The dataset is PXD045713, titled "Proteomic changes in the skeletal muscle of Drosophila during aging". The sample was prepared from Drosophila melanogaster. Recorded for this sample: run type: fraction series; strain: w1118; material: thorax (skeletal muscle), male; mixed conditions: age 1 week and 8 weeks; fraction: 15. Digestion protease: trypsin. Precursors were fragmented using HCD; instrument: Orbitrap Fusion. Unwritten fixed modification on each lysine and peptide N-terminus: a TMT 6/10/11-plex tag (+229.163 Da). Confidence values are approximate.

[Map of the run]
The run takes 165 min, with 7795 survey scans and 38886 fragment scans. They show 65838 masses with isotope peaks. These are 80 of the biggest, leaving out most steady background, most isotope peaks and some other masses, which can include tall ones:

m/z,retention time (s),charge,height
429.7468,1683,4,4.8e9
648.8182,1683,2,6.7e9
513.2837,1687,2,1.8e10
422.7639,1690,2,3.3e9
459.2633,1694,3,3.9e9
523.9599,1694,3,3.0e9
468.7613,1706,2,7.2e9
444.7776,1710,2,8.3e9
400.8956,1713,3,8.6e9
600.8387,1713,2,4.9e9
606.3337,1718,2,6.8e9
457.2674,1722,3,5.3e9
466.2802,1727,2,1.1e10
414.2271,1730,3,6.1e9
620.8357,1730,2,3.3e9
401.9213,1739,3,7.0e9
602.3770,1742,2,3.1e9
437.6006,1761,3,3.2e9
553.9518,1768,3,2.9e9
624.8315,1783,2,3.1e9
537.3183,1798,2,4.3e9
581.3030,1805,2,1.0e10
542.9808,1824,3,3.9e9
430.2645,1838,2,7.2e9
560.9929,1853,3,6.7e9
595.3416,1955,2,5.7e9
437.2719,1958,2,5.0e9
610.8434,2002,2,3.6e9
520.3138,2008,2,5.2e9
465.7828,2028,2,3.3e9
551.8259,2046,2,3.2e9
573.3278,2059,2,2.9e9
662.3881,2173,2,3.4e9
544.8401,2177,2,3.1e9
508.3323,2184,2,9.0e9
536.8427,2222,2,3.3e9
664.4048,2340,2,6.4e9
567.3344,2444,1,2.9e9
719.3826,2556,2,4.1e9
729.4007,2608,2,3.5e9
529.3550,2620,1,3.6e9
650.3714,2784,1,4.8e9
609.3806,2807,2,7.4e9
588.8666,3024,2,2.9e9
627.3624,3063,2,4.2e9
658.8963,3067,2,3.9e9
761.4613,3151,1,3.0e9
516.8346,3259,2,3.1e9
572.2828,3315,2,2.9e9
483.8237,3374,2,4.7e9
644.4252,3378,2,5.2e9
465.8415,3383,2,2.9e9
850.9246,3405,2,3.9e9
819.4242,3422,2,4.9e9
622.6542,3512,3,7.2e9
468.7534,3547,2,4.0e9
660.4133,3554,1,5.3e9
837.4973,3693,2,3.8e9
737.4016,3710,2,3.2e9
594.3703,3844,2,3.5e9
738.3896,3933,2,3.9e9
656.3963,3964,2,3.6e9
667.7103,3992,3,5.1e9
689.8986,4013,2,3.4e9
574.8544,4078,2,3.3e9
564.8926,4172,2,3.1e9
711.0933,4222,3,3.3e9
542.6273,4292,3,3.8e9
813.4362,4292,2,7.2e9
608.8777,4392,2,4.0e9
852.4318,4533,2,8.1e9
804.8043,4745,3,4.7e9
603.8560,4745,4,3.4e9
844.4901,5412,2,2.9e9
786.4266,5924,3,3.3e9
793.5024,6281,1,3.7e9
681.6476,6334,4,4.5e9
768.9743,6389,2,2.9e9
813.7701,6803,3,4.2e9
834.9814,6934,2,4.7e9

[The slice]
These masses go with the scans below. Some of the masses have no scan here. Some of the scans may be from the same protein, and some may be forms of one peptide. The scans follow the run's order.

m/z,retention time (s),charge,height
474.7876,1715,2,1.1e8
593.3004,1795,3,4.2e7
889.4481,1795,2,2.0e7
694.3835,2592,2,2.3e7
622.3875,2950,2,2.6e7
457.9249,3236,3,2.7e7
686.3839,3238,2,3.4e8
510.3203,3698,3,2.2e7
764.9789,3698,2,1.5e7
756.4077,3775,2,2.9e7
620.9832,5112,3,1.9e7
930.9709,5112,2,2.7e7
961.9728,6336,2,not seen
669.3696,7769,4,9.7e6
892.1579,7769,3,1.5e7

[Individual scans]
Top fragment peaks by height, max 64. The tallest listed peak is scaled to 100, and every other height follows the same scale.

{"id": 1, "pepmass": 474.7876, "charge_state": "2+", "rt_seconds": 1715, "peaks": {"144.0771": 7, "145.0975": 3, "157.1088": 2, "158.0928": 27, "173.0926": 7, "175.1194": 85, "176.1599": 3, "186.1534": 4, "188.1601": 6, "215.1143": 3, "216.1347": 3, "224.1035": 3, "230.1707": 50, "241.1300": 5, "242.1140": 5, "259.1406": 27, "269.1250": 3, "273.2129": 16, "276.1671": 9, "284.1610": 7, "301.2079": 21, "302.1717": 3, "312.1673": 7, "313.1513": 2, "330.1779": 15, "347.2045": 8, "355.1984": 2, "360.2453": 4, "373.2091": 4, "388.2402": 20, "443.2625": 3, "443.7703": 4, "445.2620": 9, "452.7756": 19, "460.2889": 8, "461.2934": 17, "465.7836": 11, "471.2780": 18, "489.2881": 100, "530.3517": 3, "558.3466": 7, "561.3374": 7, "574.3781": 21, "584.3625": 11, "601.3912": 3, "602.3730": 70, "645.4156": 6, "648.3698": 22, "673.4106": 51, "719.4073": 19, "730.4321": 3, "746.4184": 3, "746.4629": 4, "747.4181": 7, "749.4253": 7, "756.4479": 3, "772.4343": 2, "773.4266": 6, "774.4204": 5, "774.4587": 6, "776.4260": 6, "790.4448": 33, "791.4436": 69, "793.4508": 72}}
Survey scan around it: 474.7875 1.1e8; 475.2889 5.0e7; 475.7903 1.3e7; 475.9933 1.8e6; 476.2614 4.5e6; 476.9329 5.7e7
Annotation:
175.12: y1
276.17: y2
347.20: y3
460.29: y4
561.34: y5
648.37: y6
301.21: b1
388.24: b2
489.29: b3
602.37: b4
673.41: b5
774.46: b6
157.11: y1-H2O
158.09: y1-NH3
259.14: y2-NH3
330.18: y3-NH3
443.26: y4-NH3
471.28: b3-H2O
584.36: b4-H2O
756.45: b6-H2O
273.21: a1
360.25: a2
461.29: a3
574.38: a4
645.42: a5
746.46: a6
465.78: precursor-H2O++
145.10: AT-CO internal
173.09: AT internal
284.16: STI-H2O internal
302.17: STI internal
373.21: STIA internal
230.17: cleaved tag
Top hit: ASTIATR (very strong, 99%)
Source protein: Acyl-coenzyme A oxidase 1 (Acox1, Q7KML2)

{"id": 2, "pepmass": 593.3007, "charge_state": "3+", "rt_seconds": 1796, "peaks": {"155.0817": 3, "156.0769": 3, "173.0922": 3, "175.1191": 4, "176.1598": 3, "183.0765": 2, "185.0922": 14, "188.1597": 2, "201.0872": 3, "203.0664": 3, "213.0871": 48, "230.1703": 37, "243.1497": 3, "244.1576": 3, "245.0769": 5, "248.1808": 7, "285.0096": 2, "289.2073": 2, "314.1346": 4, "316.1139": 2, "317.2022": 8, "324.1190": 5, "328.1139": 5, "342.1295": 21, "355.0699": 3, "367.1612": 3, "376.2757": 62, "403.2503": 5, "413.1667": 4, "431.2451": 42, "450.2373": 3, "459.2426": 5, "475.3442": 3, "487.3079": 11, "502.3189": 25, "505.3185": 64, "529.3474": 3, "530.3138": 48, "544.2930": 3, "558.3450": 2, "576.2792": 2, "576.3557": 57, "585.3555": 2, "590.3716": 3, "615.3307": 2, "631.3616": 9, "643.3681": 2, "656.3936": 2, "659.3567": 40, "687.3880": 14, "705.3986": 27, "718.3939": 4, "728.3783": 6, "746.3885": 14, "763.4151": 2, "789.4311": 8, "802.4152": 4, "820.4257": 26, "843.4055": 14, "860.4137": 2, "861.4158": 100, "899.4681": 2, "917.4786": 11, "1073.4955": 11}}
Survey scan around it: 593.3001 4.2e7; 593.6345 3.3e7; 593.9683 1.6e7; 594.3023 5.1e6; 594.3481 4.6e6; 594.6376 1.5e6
Annotation:
376.28: y1
505.32: y2
576.36: y3
705.40: y4
820.43: y5
917.48: y6
459.24: y6++
317.20: b1
431.25: b2
530.31: b3
659.36: b4
746.39: b5
861.42: b6
1073.50: b8
487.31: y2-H2O
244.16: y2-H2O++
558.35: y3-H2O
687.39: y4-H2O
802.42: y5-H2O
899.47: y6-H2O
450.24: y6-H2O++
728.38: b5-H2O
843.41: b6-H2O
289.21: a1
403.25: a2
502.32: a3
631.36: a4
718.39: a5
173.09: EA-CO internal
183.08: EA-H2O internal
185.09: DP-CO internal
201.09: EA internal
203.07: SD internal
213.09: DP internal
245.08: DE internal
316.11: DEA internal
324.12: PDE-H2O internal
328.11: DPD internal
342.13: PDE internal
413.17: PDEA internal
230.17: cleaved tag
Top hit: SNVESDPDEAEK (very strong, 99%)
Source protein: RE60105p (Dmel\CG32109, Q9VU04)

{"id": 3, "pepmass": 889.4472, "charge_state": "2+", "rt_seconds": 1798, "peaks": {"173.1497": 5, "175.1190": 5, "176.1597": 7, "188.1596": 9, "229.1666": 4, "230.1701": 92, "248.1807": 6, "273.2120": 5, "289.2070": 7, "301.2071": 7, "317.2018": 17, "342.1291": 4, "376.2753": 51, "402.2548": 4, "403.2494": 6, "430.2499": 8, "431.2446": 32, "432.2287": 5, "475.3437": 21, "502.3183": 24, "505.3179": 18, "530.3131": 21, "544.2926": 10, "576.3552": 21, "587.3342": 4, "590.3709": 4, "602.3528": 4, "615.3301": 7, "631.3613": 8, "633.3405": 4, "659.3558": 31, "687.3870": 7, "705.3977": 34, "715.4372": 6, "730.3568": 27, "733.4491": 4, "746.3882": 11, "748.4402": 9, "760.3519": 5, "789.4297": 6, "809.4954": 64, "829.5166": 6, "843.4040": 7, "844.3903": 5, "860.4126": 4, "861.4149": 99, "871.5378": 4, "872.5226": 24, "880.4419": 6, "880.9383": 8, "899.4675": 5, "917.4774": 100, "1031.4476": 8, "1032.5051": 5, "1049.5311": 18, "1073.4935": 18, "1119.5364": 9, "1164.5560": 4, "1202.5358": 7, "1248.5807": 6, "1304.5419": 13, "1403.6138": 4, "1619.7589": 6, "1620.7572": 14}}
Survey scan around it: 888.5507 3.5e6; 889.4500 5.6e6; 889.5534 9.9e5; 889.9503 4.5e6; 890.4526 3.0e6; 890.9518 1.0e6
Same neutral mass as scan 2, at another charge and at about the same time. The peaks in common include scan 2's b5, b6, b8, y1, y2, y3, y4 and y6.
Annotation:
376.28: y1
505.32: y2
576.36: y3
705.40: y4
917.48: y6
1032.51: y7
1119.54: y8
1248.58: y9
317.20: b1
431.24: b2
530.31: b3
659.36: b4
746.39: b5
861.41: b6
1073.49: b8
1202.54: b9
687.39: y4-H2O
899.47: y6-H2O
843.40: b6-H2O
844.39: b6-NH3
289.21: a1
403.25: a2
502.32: a3
631.36: a4
880.44: precursor-H2O++
880.94: precursor-NH3++
342.13: PDE internal
230.17: cleaved tag
Top hit: SNVESDPDEAEK (very strong, 99%)
Source protein: RE60105p (Dmel\CG32109, Q9VU04)

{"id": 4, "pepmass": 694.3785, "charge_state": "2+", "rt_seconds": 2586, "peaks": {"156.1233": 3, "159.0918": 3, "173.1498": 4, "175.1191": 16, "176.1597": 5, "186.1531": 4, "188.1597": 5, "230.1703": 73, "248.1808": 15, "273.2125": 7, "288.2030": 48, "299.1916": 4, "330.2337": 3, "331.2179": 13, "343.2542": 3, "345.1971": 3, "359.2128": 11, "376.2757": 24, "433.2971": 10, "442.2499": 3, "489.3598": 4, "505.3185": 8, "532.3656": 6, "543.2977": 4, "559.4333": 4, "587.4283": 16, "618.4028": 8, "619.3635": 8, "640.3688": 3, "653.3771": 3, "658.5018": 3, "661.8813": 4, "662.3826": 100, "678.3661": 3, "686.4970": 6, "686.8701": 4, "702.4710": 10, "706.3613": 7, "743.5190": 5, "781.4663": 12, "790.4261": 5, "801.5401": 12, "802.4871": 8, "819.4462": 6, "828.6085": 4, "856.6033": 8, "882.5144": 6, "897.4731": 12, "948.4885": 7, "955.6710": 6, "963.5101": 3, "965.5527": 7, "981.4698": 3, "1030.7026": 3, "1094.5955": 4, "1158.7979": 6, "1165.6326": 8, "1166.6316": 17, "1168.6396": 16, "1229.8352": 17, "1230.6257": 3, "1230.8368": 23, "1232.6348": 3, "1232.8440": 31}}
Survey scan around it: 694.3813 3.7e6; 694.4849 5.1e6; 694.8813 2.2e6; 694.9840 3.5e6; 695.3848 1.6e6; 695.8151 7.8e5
Annotation:
376.28: y1
505.32: y2
618.40: y3
781.47: y4
882.51: y5
359.21: b1
965.55: y6-CH4SO
442.25: b2-CH4SO
543.30: b3-CH4SO
706.36: b4-CH4SO
819.45: b5-CH4SO
948.49: b6-CH4SO
331.22: a1
662.38: precursor-CH4SO++
230.17: cleaved tag
Top hit: EM[+15.9949]TYLEK (strong, 90%)
Source protein: Probable cytochrome P450 6a20 (Cyp6a20, Q9V773)

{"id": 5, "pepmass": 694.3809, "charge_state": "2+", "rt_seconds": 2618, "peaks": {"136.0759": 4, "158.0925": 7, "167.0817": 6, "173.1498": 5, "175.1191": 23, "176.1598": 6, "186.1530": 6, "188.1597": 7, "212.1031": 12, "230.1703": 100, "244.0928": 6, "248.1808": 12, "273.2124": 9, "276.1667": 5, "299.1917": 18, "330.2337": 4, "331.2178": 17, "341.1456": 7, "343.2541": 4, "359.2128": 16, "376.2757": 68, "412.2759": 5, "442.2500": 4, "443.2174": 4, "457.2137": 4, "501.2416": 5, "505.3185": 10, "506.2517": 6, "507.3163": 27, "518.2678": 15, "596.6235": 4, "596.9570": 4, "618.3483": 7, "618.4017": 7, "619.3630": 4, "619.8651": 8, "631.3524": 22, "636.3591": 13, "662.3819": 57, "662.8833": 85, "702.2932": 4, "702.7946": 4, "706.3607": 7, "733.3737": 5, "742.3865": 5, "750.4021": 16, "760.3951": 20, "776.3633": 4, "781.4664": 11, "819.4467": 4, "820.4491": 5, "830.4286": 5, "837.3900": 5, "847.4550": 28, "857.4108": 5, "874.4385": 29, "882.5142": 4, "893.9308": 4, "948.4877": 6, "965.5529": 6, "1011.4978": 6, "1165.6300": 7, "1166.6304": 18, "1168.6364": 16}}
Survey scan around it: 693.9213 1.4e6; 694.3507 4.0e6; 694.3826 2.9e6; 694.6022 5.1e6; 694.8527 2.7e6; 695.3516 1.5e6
The same precursor as scan 4. The peaks in common include that scan's b1, y1, y2, y3, y4 and y5.
Annotation:
376.28: y1
505.32: y2
618.40: y3
781.47: y4
882.51: y5
359.21: b1
506.25: b2
965.55: y6-CH4SO
442.25: b2-CH4SO
706.36: b4-CH4SO
819.45: b5-CH4SO
948.49: b6-CH4SO
331.22: a1
662.38: precursor-CH4SO++
136.08: imm(Y)
230.17: cleaved tag
662.88: precursor-CH4SO++ iso1
820.45: b5-CH4SO iso1
Top hit: EM[+15.9949]TYLEK (very strong, 99%)
Source protein: Probable cytochrome P450 6a20 (Cyp6a20, Q9V773)

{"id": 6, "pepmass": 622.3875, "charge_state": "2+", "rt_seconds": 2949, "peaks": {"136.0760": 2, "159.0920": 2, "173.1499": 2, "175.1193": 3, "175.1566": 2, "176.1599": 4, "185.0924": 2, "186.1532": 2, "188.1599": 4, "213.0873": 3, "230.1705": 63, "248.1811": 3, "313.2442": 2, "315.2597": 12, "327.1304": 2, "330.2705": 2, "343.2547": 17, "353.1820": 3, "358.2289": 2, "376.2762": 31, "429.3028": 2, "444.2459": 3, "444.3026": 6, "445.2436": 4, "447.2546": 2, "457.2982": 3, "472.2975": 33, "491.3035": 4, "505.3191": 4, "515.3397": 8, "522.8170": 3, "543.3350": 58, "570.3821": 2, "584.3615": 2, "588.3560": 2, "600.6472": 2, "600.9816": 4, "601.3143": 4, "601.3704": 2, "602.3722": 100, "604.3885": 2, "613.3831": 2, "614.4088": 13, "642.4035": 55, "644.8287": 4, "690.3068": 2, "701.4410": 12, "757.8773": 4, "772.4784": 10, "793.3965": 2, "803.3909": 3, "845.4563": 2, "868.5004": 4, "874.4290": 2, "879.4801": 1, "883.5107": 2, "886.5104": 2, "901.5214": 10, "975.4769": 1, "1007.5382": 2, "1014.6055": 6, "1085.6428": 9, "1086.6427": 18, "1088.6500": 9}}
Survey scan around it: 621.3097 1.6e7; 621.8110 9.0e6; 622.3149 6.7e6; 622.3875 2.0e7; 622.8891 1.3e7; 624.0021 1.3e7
Annotation:
376.28: y1
505.32: y2
602.37: y3
701.44: y4
772.48: y5
901.52: y6
343.25: b1
472.30: b2
543.34: b3
642.40: b4
868.50: b6
584.36: y3-H2O
883.51: y6-H2O
315.26: a1
444.30: a2
515.34: a3
614.41: a4
613.38: precursor-H2O++
230.17: cleaved tag
Top hit: LEAVPEK (very strong, 99%)
Source protein: RE60105p (Dmel\CG32109, Q9VU04)

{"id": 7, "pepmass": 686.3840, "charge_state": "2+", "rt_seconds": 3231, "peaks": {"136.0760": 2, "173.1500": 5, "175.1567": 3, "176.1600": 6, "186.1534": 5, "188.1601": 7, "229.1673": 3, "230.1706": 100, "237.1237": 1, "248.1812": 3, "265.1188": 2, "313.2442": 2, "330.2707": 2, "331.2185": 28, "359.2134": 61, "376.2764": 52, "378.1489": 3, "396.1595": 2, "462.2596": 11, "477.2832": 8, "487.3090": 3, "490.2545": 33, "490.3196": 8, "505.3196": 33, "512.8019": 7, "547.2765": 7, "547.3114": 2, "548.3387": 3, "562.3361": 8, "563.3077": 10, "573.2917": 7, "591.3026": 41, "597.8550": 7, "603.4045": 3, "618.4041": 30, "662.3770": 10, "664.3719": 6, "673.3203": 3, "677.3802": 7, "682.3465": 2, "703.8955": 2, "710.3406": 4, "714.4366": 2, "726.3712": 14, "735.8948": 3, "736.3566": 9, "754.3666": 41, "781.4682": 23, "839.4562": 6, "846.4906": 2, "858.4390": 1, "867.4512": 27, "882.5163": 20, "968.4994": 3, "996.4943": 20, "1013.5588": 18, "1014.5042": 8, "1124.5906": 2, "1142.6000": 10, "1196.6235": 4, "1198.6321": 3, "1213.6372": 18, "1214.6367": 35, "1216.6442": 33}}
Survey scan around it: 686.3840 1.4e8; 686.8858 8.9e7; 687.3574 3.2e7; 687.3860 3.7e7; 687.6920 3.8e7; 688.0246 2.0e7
Relative to scan 4, the neutral mass is about 15.99 Da lighter. The peaks in common include scan 4's b1, y1, y2, y3, y4 and y5.
Annotation:
376.28: y1
505.32: y2
618.40: y3
781.47: y4
882.52: y5
1013.56: y6
359.21: b1
490.25: b2
591.30: b3
754.37: b4
867.45: b5
996.49: b6
487.31: y2-H2O
573.29: b3-H2O
736.36: b4-H2O
331.22: a1
462.26: a2
563.31: a3
726.37: a4
839.46: a5
968.50: a6
677.38: precursor-H2O++
237.12: TY-CO internal
265.12: TY internal
378.15: MTY-H2O internal
396.16: MTY internal
136.08: imm(Y)
230.17: cleaved tag
Top hit: EMTYLEK (very strong, 99%)
Source protein: Probable cytochrome P450 6a20 (Cyp6a20, Q9V773)

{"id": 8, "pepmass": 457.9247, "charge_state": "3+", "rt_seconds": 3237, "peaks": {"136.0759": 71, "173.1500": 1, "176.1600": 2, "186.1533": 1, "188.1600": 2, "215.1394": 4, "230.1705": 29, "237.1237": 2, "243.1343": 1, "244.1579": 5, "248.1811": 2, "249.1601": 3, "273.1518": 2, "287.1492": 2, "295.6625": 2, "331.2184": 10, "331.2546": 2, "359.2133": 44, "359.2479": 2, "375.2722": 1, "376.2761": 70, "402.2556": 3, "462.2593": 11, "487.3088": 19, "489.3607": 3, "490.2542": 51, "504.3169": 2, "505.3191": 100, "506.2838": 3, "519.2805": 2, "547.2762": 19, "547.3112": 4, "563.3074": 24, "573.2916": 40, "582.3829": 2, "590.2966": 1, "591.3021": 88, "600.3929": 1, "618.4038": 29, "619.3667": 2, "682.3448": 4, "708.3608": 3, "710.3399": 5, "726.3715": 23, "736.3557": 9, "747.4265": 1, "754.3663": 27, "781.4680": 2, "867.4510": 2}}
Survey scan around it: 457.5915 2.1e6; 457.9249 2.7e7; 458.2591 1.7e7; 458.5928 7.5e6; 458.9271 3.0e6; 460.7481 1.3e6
Same neutral mass as scan 7, at another charge and at about the same time. Recurring here: that scan's b2, b3, b4, b5, y1, y2, y3 and y4.
Annotation:
376.28: y1
505.32: y2
618.40: y3
781.47: y4
359.21: b1
490.25: b2
591.30: b3
754.37: b4
867.45: b5
359.25: y1-NH3
487.31: y2-H2O
244.16: y2-H2O++
600.39: y3-H2O
573.29: b3-H2O
736.36: b4-H2O
331.22: a1
462.26: a2
563.31: a3
726.37: a4
215.14: LE-CO internal
243.13: LE internal
136.08: imm(Y)
230.17: cleaved tag
Top hit: EMTYLEK (very strong, 99%)
Source protein: Probable cytochrome P450 6a20 (Cyp6a20, Q9V773)

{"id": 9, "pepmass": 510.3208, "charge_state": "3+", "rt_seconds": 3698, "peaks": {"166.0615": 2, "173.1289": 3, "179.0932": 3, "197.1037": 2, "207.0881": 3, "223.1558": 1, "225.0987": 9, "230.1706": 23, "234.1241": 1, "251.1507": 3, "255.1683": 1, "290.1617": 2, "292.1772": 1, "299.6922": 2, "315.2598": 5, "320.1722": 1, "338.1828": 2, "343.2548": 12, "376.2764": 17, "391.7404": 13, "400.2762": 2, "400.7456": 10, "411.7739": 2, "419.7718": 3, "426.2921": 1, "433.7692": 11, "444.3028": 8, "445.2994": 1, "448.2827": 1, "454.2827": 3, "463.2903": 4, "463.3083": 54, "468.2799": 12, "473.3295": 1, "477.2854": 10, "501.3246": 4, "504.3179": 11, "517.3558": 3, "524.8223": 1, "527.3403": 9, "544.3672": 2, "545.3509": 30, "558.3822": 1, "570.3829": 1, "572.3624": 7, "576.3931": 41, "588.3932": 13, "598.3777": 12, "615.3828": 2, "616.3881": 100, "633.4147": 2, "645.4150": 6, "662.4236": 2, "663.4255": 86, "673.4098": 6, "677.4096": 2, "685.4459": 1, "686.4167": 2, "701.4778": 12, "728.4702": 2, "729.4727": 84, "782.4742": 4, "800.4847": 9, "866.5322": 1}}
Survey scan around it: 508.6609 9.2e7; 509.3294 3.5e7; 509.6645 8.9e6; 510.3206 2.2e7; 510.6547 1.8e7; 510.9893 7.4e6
Annotation:
376.28: y1
463.31: y2
576.39: y3
663.43: y4
800.48: y5
400.75: y5++
343.25: b1
444.30: b2
545.35: b3
616.39: b4
729.47: b5
866.53: b6
433.77: b6++
477.29: b7++
445.30: y2-H2O
223.16: y2-H2O++
558.38: y3-H2O
645.42: y4-H2O
782.47: y5-H2O
391.74: y5-H2O++
448.28: y6-H2O++
426.29: b2-H2O
527.34: b3-H2O
598.38: b4-H2O
468.28: b7-H2O++
524.82: b8-H2O++
315.26: a1
517.36: a3
588.39: a4
701.48: a5
504.32: precursor-H2O+++
197.10: HS-CO internal
207.09: HS-H2O internal
225.10: HS internal
251.15: LH internal
320.17: LHS-H2O internal
338.18: LHS internal
230.17: cleaved tag
Top hit: ITTALHSLSK (very strong, 99%)
Source protein: Signal recognition particle 54 kDa protein (Srp54k, Q8T3P8)

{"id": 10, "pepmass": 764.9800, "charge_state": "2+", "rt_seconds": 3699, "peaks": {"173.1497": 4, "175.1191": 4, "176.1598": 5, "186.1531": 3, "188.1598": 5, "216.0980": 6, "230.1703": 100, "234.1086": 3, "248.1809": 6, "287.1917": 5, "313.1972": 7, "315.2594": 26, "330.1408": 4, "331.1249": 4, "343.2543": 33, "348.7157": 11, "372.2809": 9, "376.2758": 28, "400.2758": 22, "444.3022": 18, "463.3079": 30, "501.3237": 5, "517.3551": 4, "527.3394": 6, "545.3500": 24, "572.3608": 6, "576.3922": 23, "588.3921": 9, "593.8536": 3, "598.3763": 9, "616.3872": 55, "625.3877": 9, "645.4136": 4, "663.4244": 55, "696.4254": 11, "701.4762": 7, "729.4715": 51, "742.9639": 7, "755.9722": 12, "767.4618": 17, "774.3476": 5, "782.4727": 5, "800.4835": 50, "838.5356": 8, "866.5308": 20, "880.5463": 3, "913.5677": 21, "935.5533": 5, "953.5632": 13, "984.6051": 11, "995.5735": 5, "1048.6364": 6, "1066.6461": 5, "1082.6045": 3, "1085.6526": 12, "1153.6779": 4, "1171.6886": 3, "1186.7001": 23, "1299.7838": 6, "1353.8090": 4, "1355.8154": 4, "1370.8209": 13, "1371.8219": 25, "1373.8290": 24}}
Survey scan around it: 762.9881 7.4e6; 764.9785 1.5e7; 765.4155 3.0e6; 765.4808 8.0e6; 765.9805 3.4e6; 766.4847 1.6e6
Same neutral mass as scan 9, at another charge and at about the same time. Shared peaks include scan 9's b4, b5, b6, y1, y2, y3, y4 and y5.
Annotation:
376.28: y1
463.31: y2
576.39: y3
663.42: y4
800.48: y5
913.57: y6
984.61: y7
1085.65: y8
1186.70: y9
593.85: y9++
343.25: b1
444.30: b2
545.35: b3
616.39: b4
729.47: b5
866.53: b6
953.56: b7
1066.65: b8
1153.68: b9
645.41: y4-H2O
782.47: y5-H2O
527.34: b3-H2O
598.38: b4-H2O
935.55: b7-H2O
1048.64: b8-H2O
315.26: a1
517.36: a3
588.39: a4
701.48: a5
838.54: a6
755.97: precursor-H2O++
230.17: cleaved tag
Top hit: ITTALHSLSK (very strong, 99%)
Source protein: Signal recognition particle 54 kDa protein (Srp54k, Q8T3P8)

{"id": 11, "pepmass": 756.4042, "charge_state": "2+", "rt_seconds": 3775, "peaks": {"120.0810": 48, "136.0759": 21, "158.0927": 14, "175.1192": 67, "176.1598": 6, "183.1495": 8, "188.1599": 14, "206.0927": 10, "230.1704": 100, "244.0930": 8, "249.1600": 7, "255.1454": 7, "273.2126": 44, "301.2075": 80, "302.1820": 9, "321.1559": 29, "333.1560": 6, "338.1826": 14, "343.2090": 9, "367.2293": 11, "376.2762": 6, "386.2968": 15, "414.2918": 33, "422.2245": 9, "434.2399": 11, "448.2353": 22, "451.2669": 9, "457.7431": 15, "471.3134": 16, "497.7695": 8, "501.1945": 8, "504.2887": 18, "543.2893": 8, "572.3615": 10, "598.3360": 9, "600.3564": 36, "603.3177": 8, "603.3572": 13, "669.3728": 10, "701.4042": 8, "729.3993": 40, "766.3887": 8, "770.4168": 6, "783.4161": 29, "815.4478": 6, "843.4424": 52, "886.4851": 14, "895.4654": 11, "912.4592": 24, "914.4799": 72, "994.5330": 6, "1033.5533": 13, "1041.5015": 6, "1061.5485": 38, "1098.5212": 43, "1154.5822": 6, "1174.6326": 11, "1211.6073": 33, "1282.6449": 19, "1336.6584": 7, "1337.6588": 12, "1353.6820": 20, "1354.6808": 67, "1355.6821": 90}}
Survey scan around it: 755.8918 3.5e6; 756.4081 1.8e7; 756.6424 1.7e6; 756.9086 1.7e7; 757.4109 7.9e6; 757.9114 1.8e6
Annotation:
376.28: y1
783.42: y4
912.46: y5
1041.50: y6
1098.52: y7
1211.61: y8
301.21: b1
414.29: b2
471.31: b3
600.36: b4
729.40: b5
766.39: y4-NH3
273.21: a1
386.30: a2
572.36: a4
701.40: a5
136.08: imm(Y)
230.17: cleaved tag
Top hit: AIGEEDYEK (strong, 85%)
Source protein: Conserved oligomeric Golgi complex subunit 4 (Cog4, Q95TN4)

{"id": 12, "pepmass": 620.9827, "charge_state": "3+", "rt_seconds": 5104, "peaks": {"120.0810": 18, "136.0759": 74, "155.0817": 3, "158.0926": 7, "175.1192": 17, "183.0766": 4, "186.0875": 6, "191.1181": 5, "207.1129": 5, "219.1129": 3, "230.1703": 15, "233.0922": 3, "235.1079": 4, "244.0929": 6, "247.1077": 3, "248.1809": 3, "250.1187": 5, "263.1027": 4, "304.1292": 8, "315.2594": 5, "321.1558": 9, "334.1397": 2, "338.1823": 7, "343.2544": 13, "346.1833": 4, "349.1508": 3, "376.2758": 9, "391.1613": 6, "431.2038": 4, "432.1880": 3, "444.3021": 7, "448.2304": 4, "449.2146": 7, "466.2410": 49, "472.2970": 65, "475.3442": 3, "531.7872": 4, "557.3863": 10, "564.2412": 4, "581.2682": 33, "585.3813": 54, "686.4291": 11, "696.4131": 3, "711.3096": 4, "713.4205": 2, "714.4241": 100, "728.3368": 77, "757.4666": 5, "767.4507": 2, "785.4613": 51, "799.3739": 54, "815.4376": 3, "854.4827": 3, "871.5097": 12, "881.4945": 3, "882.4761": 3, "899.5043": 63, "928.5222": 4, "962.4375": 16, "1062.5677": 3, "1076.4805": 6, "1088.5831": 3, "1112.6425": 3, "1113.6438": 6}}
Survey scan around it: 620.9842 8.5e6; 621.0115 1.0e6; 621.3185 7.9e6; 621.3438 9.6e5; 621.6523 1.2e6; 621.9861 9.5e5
Annotation:
175.12: y1
338.18: y2
466.24: y3
581.27: y4
728.34: y5
799.37: y6
962.44: y7
1076.48: y8
343.25: b1
472.30: b2
585.38: b3
714.42: b4
785.46: b5
899.50: b6
1062.57: b7
158.09: y1-NH3
321.16: y2-NH3
448.23: y3-H2O
449.21: y3-NH3
564.24: y4-NH3
711.31: y5-NH3
696.41: b4-H2O
767.45: b5-H2O
881.49: b6-H2O
882.48: b6-NH3
315.26: a1
444.30: a2
557.39: a3
686.43: a4
757.47: a5
871.51: a6
186.09: AN internal
191.12: AF-CO internal
207.11: YA-CO internal
219.11: AF internal
235.11: YA internal
244.09: DQ internal
263.10: FD internal
334.14: AFD internal
349.15: ANY internal
391.16: FDQ internal
120.08: imm(F)
136.08: imm(Y)
230.17: cleaved tag
Top hit: LEIEANYAFDQYR (very strong, 99%)
Source protein: F-actin-capping protein subunit beta (cpb, P48603)

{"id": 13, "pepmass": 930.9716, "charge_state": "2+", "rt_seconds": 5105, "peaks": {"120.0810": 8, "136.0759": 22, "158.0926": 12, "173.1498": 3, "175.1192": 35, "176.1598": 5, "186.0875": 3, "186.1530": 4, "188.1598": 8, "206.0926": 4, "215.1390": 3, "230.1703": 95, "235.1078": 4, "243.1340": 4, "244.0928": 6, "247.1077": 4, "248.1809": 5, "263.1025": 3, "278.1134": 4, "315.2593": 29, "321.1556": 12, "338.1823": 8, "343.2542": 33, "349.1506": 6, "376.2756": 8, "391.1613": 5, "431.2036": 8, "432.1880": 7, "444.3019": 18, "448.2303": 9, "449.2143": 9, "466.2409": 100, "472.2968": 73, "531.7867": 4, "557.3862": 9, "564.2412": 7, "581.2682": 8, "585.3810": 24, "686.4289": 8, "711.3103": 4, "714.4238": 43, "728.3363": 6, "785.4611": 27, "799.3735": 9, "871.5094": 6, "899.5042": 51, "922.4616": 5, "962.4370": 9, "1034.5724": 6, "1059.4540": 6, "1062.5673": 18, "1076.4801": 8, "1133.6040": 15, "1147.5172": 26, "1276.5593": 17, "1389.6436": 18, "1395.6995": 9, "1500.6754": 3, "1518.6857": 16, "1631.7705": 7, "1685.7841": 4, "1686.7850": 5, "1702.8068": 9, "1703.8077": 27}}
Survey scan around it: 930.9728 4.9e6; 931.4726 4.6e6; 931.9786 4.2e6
Same neutral mass as scan 12, in a different charge state and at about the same time. Shared peaks include scan 12's y1, y2, y3, y4, y5, y6, y7 and y8.
Annotation:
175.12: y1
338.18: y2
466.24: y3
581.27: y4
728.34: y5
799.37: y6
962.44: y7
1076.48: y8
1147.52: y9
1276.56: y10
1389.64: y11
1518.69: y12
343.25: b1
472.30: b2
585.38: b3
714.42: b4
785.46: b5
899.50: b6
1062.57: b7
1133.60: b8
1395.70: b10
158.09: y1-NH3
321.16: y2-NH3
448.23: y3-H2O
449.21: y3-NH3
564.24: y4-NH3
711.31: y5-NH3
1059.45: y8-NH3
1500.68: y12-H2O
315.26: a1
444.30: a2
557.39: a3
686.43: a4
871.51: a6
1034.57: a7
922.46: precursor-NH3++
186.09: AN internal
215.14: EI-CO internal
235.11: YA internal
243.13: EI internal
244.09: DQ internal
263.10: FD internal
278.11: NY internal
349.15: ANY internal
391.16: FDQ internal
120.08: imm(F)
136.08: imm(Y)
230.17: cleaved tag
Top hit: LEIEANYAFDQYR (very strong, 99%)
Source protein: F-actin-capping protein subunit beta (cpb, P48603)

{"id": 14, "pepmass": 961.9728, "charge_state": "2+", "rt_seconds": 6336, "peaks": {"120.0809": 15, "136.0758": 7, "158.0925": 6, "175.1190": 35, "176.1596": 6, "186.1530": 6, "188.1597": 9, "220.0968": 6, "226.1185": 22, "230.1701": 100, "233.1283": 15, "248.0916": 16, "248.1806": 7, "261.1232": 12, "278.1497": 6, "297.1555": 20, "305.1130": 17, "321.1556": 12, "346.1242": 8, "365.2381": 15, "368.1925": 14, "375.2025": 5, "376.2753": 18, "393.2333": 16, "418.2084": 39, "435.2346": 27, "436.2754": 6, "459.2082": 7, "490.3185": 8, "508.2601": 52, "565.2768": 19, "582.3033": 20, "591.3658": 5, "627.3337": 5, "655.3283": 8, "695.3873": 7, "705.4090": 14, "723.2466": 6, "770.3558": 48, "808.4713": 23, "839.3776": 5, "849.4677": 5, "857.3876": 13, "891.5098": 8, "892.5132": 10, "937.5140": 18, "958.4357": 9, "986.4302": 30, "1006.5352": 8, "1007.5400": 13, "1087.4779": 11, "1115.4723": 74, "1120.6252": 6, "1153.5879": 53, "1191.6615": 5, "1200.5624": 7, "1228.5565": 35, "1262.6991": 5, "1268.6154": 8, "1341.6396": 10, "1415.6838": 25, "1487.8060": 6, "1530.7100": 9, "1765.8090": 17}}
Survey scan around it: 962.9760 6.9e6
Annotation:
175.12: y1
435.23: y3
582.30: y4
695.39: y5
808.47: y6
937.51: y7
1153.59: y9
1268.62: y10
1415.68: y11
1530.71: y12
393.23: b1
508.26: b2
655.33: b3
770.36: b4
857.39: b5
986.43: b6
1115.47: b7
1228.56: b8
1341.64: b9
158.09: y1-NH3
321.16: y2-NH3
418.21: y3-NH3
565.28: y4-NH3
839.38: b5-H2O
365.24: a1
627.33: a3
958.44: a6
1087.48: a7
1200.56: a8
233.13: PY-CO internal
261.12: PY internal
346.12: SEE internal
459.21: SEEL internal
120.08: imm(F)
136.08: imm(Y)
230.17: cleaved tag
Top hit: YDFDSEELIFPYR (very strong, 99%)
Source protein: Carboxylic ester hydrolase (alpha-Est7, Q9VIB5)

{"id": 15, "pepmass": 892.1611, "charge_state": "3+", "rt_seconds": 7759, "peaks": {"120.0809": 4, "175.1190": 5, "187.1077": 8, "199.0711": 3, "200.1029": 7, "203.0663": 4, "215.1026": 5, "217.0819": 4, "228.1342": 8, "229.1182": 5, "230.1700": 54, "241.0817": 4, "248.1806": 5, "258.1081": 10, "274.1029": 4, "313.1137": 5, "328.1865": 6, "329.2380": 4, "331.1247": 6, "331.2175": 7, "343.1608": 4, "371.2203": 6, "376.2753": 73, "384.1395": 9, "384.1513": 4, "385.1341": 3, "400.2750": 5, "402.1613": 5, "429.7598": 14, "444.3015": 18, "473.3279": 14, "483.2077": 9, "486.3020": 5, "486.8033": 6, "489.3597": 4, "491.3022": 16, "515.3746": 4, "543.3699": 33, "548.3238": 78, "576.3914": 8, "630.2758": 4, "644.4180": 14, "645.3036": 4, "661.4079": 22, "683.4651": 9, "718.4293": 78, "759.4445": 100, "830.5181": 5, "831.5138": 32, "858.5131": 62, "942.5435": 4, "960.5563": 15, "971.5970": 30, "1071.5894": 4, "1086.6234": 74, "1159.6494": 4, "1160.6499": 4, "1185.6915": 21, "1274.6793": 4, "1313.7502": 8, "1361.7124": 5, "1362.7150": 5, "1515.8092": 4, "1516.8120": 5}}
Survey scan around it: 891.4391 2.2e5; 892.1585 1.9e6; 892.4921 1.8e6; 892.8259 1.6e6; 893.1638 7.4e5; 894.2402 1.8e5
Annotation:
376.28: y1
491.30: y2
548.32: y3
661.41: y4
718.43: y5
831.51: y6
960.56: y7
1159.65: y9
1274.68: y10
1361.71: y11
331.22: b1
444.30: b2
543.37: b3
644.42: b4
759.44: b5
858.51: b6
971.60: b7
1086.62: b8
1185.69: b9
1313.75: b10
1515.81: b12
942.54: y7-H2O
1071.59: y8-NH3
515.37: a3
830.52: a6
187.11: DV-CO internal
199.07: TD-H2O internal
200.10: AQ internal
203.07: SD internal
215.10: DV internal
217.08: TD internal
228.13: VQ internal
229.12: LD internal
258.11: QE internal
274.10: SDA internal
313.11: QSD-H2O internal
328.19: DVL internal
331.12: QSD internal
343.16: DVQ internal
402.16: QSDA internal
230.17: cleaved tag
1160.65: y9 iso1
1362.72: y11 iso1
1516.81: b12 iso1
Top hit: TLVTDVLDVQSDAQELGLGDK (very strong, 99%)
Source protein: Protein stoned-A (stnA, Q24211)

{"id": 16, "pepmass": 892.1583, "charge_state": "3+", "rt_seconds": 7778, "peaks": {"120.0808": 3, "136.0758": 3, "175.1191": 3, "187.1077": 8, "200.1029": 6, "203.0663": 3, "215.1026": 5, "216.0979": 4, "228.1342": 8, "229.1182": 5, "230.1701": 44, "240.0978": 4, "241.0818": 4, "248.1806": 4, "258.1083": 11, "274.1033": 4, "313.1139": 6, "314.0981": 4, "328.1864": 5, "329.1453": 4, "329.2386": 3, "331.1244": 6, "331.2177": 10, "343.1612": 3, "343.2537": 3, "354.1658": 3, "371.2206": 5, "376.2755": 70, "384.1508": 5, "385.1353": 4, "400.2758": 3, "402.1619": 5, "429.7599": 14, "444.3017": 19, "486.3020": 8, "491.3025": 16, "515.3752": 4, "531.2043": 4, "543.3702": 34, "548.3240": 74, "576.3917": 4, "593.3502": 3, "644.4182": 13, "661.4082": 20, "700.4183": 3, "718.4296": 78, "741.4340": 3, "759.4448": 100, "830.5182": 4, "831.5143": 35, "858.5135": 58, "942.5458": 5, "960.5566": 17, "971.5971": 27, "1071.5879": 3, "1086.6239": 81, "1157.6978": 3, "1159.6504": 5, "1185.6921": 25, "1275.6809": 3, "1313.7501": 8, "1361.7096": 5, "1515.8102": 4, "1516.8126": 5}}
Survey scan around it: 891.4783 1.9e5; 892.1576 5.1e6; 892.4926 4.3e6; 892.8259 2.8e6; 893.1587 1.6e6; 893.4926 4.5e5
Same precursor as scan 15 and at about the same time. The peaks in common include that scan's y2, y3, y4, y5, y6, y7, y9 and y11.
Annotation:
376.28: y1
491.30: y2
548.32: y3
661.41: y4
718.43: y5
831.51: y6
960.56: y7
1159.65: y9
1361.71: y11
331.22: b1
444.30: b2
543.37: b3
644.42: b4
759.44: b5
858.51: b6
971.60: b7
1086.62: b8
1185.69: b9
1313.75: b10
1515.81: b12
700.42: y5-H2O
942.55: y7-H2O
1071.59: y8-NH3
741.43: b5-H2O
515.38: a3
830.52: a6
1157.70: a9
187.11: DV-CO internal
200.10: AQ internal
203.07: SD internal
215.10: DV internal
216.10: QS internal
228.13: VQ internal
229.12: LD internal
240.10: QE-H2O internal
258.11: QE internal
274.10: SDA internal
313.11: QSD-H2O internal
328.19: DVL internal
329.15: AQE internal
331.12: QSD internal
343.16: DVQ internal
402.16: QSDA internal
230.17: cleaved tag
1516.81: b12 iso1
Top hit: TLVTDVLDVQSDAQELGLGDK (very strong, 99%)
Source protein: Protein stoned-A (stnA, Q24211)

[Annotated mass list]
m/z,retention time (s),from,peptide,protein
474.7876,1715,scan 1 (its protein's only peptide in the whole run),ASTIATR,Acox1 (rests on one peptide)
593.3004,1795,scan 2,SNVESDPDEAEK,RE60105p (Q9VU04)
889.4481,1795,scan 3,SNVESDPDEAEK,RE60105p (Q9VU04)
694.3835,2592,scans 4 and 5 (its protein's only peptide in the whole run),EM[+15.9949]TYLEK,Cyp6a20 (rests on one peptide)
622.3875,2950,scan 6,LEAVPEK,RE60105p (Q9VU04)
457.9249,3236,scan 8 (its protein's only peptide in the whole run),EMTYLEK,Cyp6a20 (rests on one peptide)
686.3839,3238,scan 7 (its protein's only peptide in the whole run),EMTYLEK,Cyp6a20 (rests on one peptide)
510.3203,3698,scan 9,ITTALHSLSK,Srp54k
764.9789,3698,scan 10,ITTALHSLSK,Srp54k
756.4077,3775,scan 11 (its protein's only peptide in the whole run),AIGEEDYEK,Cog4 (rests on one peptide)
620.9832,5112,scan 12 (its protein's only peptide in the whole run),LEIEANYAFDQYR,cpb (rests on one peptide)
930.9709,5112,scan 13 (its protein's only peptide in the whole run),LEIEANYAFDQYR,cpb (rests on one peptide)
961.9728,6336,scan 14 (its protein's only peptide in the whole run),YDFDSEELIFPYR,alpha-Est7 (rests on one peptide)
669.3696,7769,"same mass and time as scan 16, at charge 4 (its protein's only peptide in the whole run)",TLVTDVLDVQSDAQELGLGDK,stnA (rests on one peptide)
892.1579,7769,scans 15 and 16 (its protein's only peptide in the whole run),TLVTDVLDVQSDAQELGLGDK,stnA (rests on one peptide)

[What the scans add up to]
- Scans 2, 3 and 6: 2 peptides of RE60105p (Dmel\CG32109, Q9VU04). These scans cover residues 64-70 and 139-150 of its 231 residues.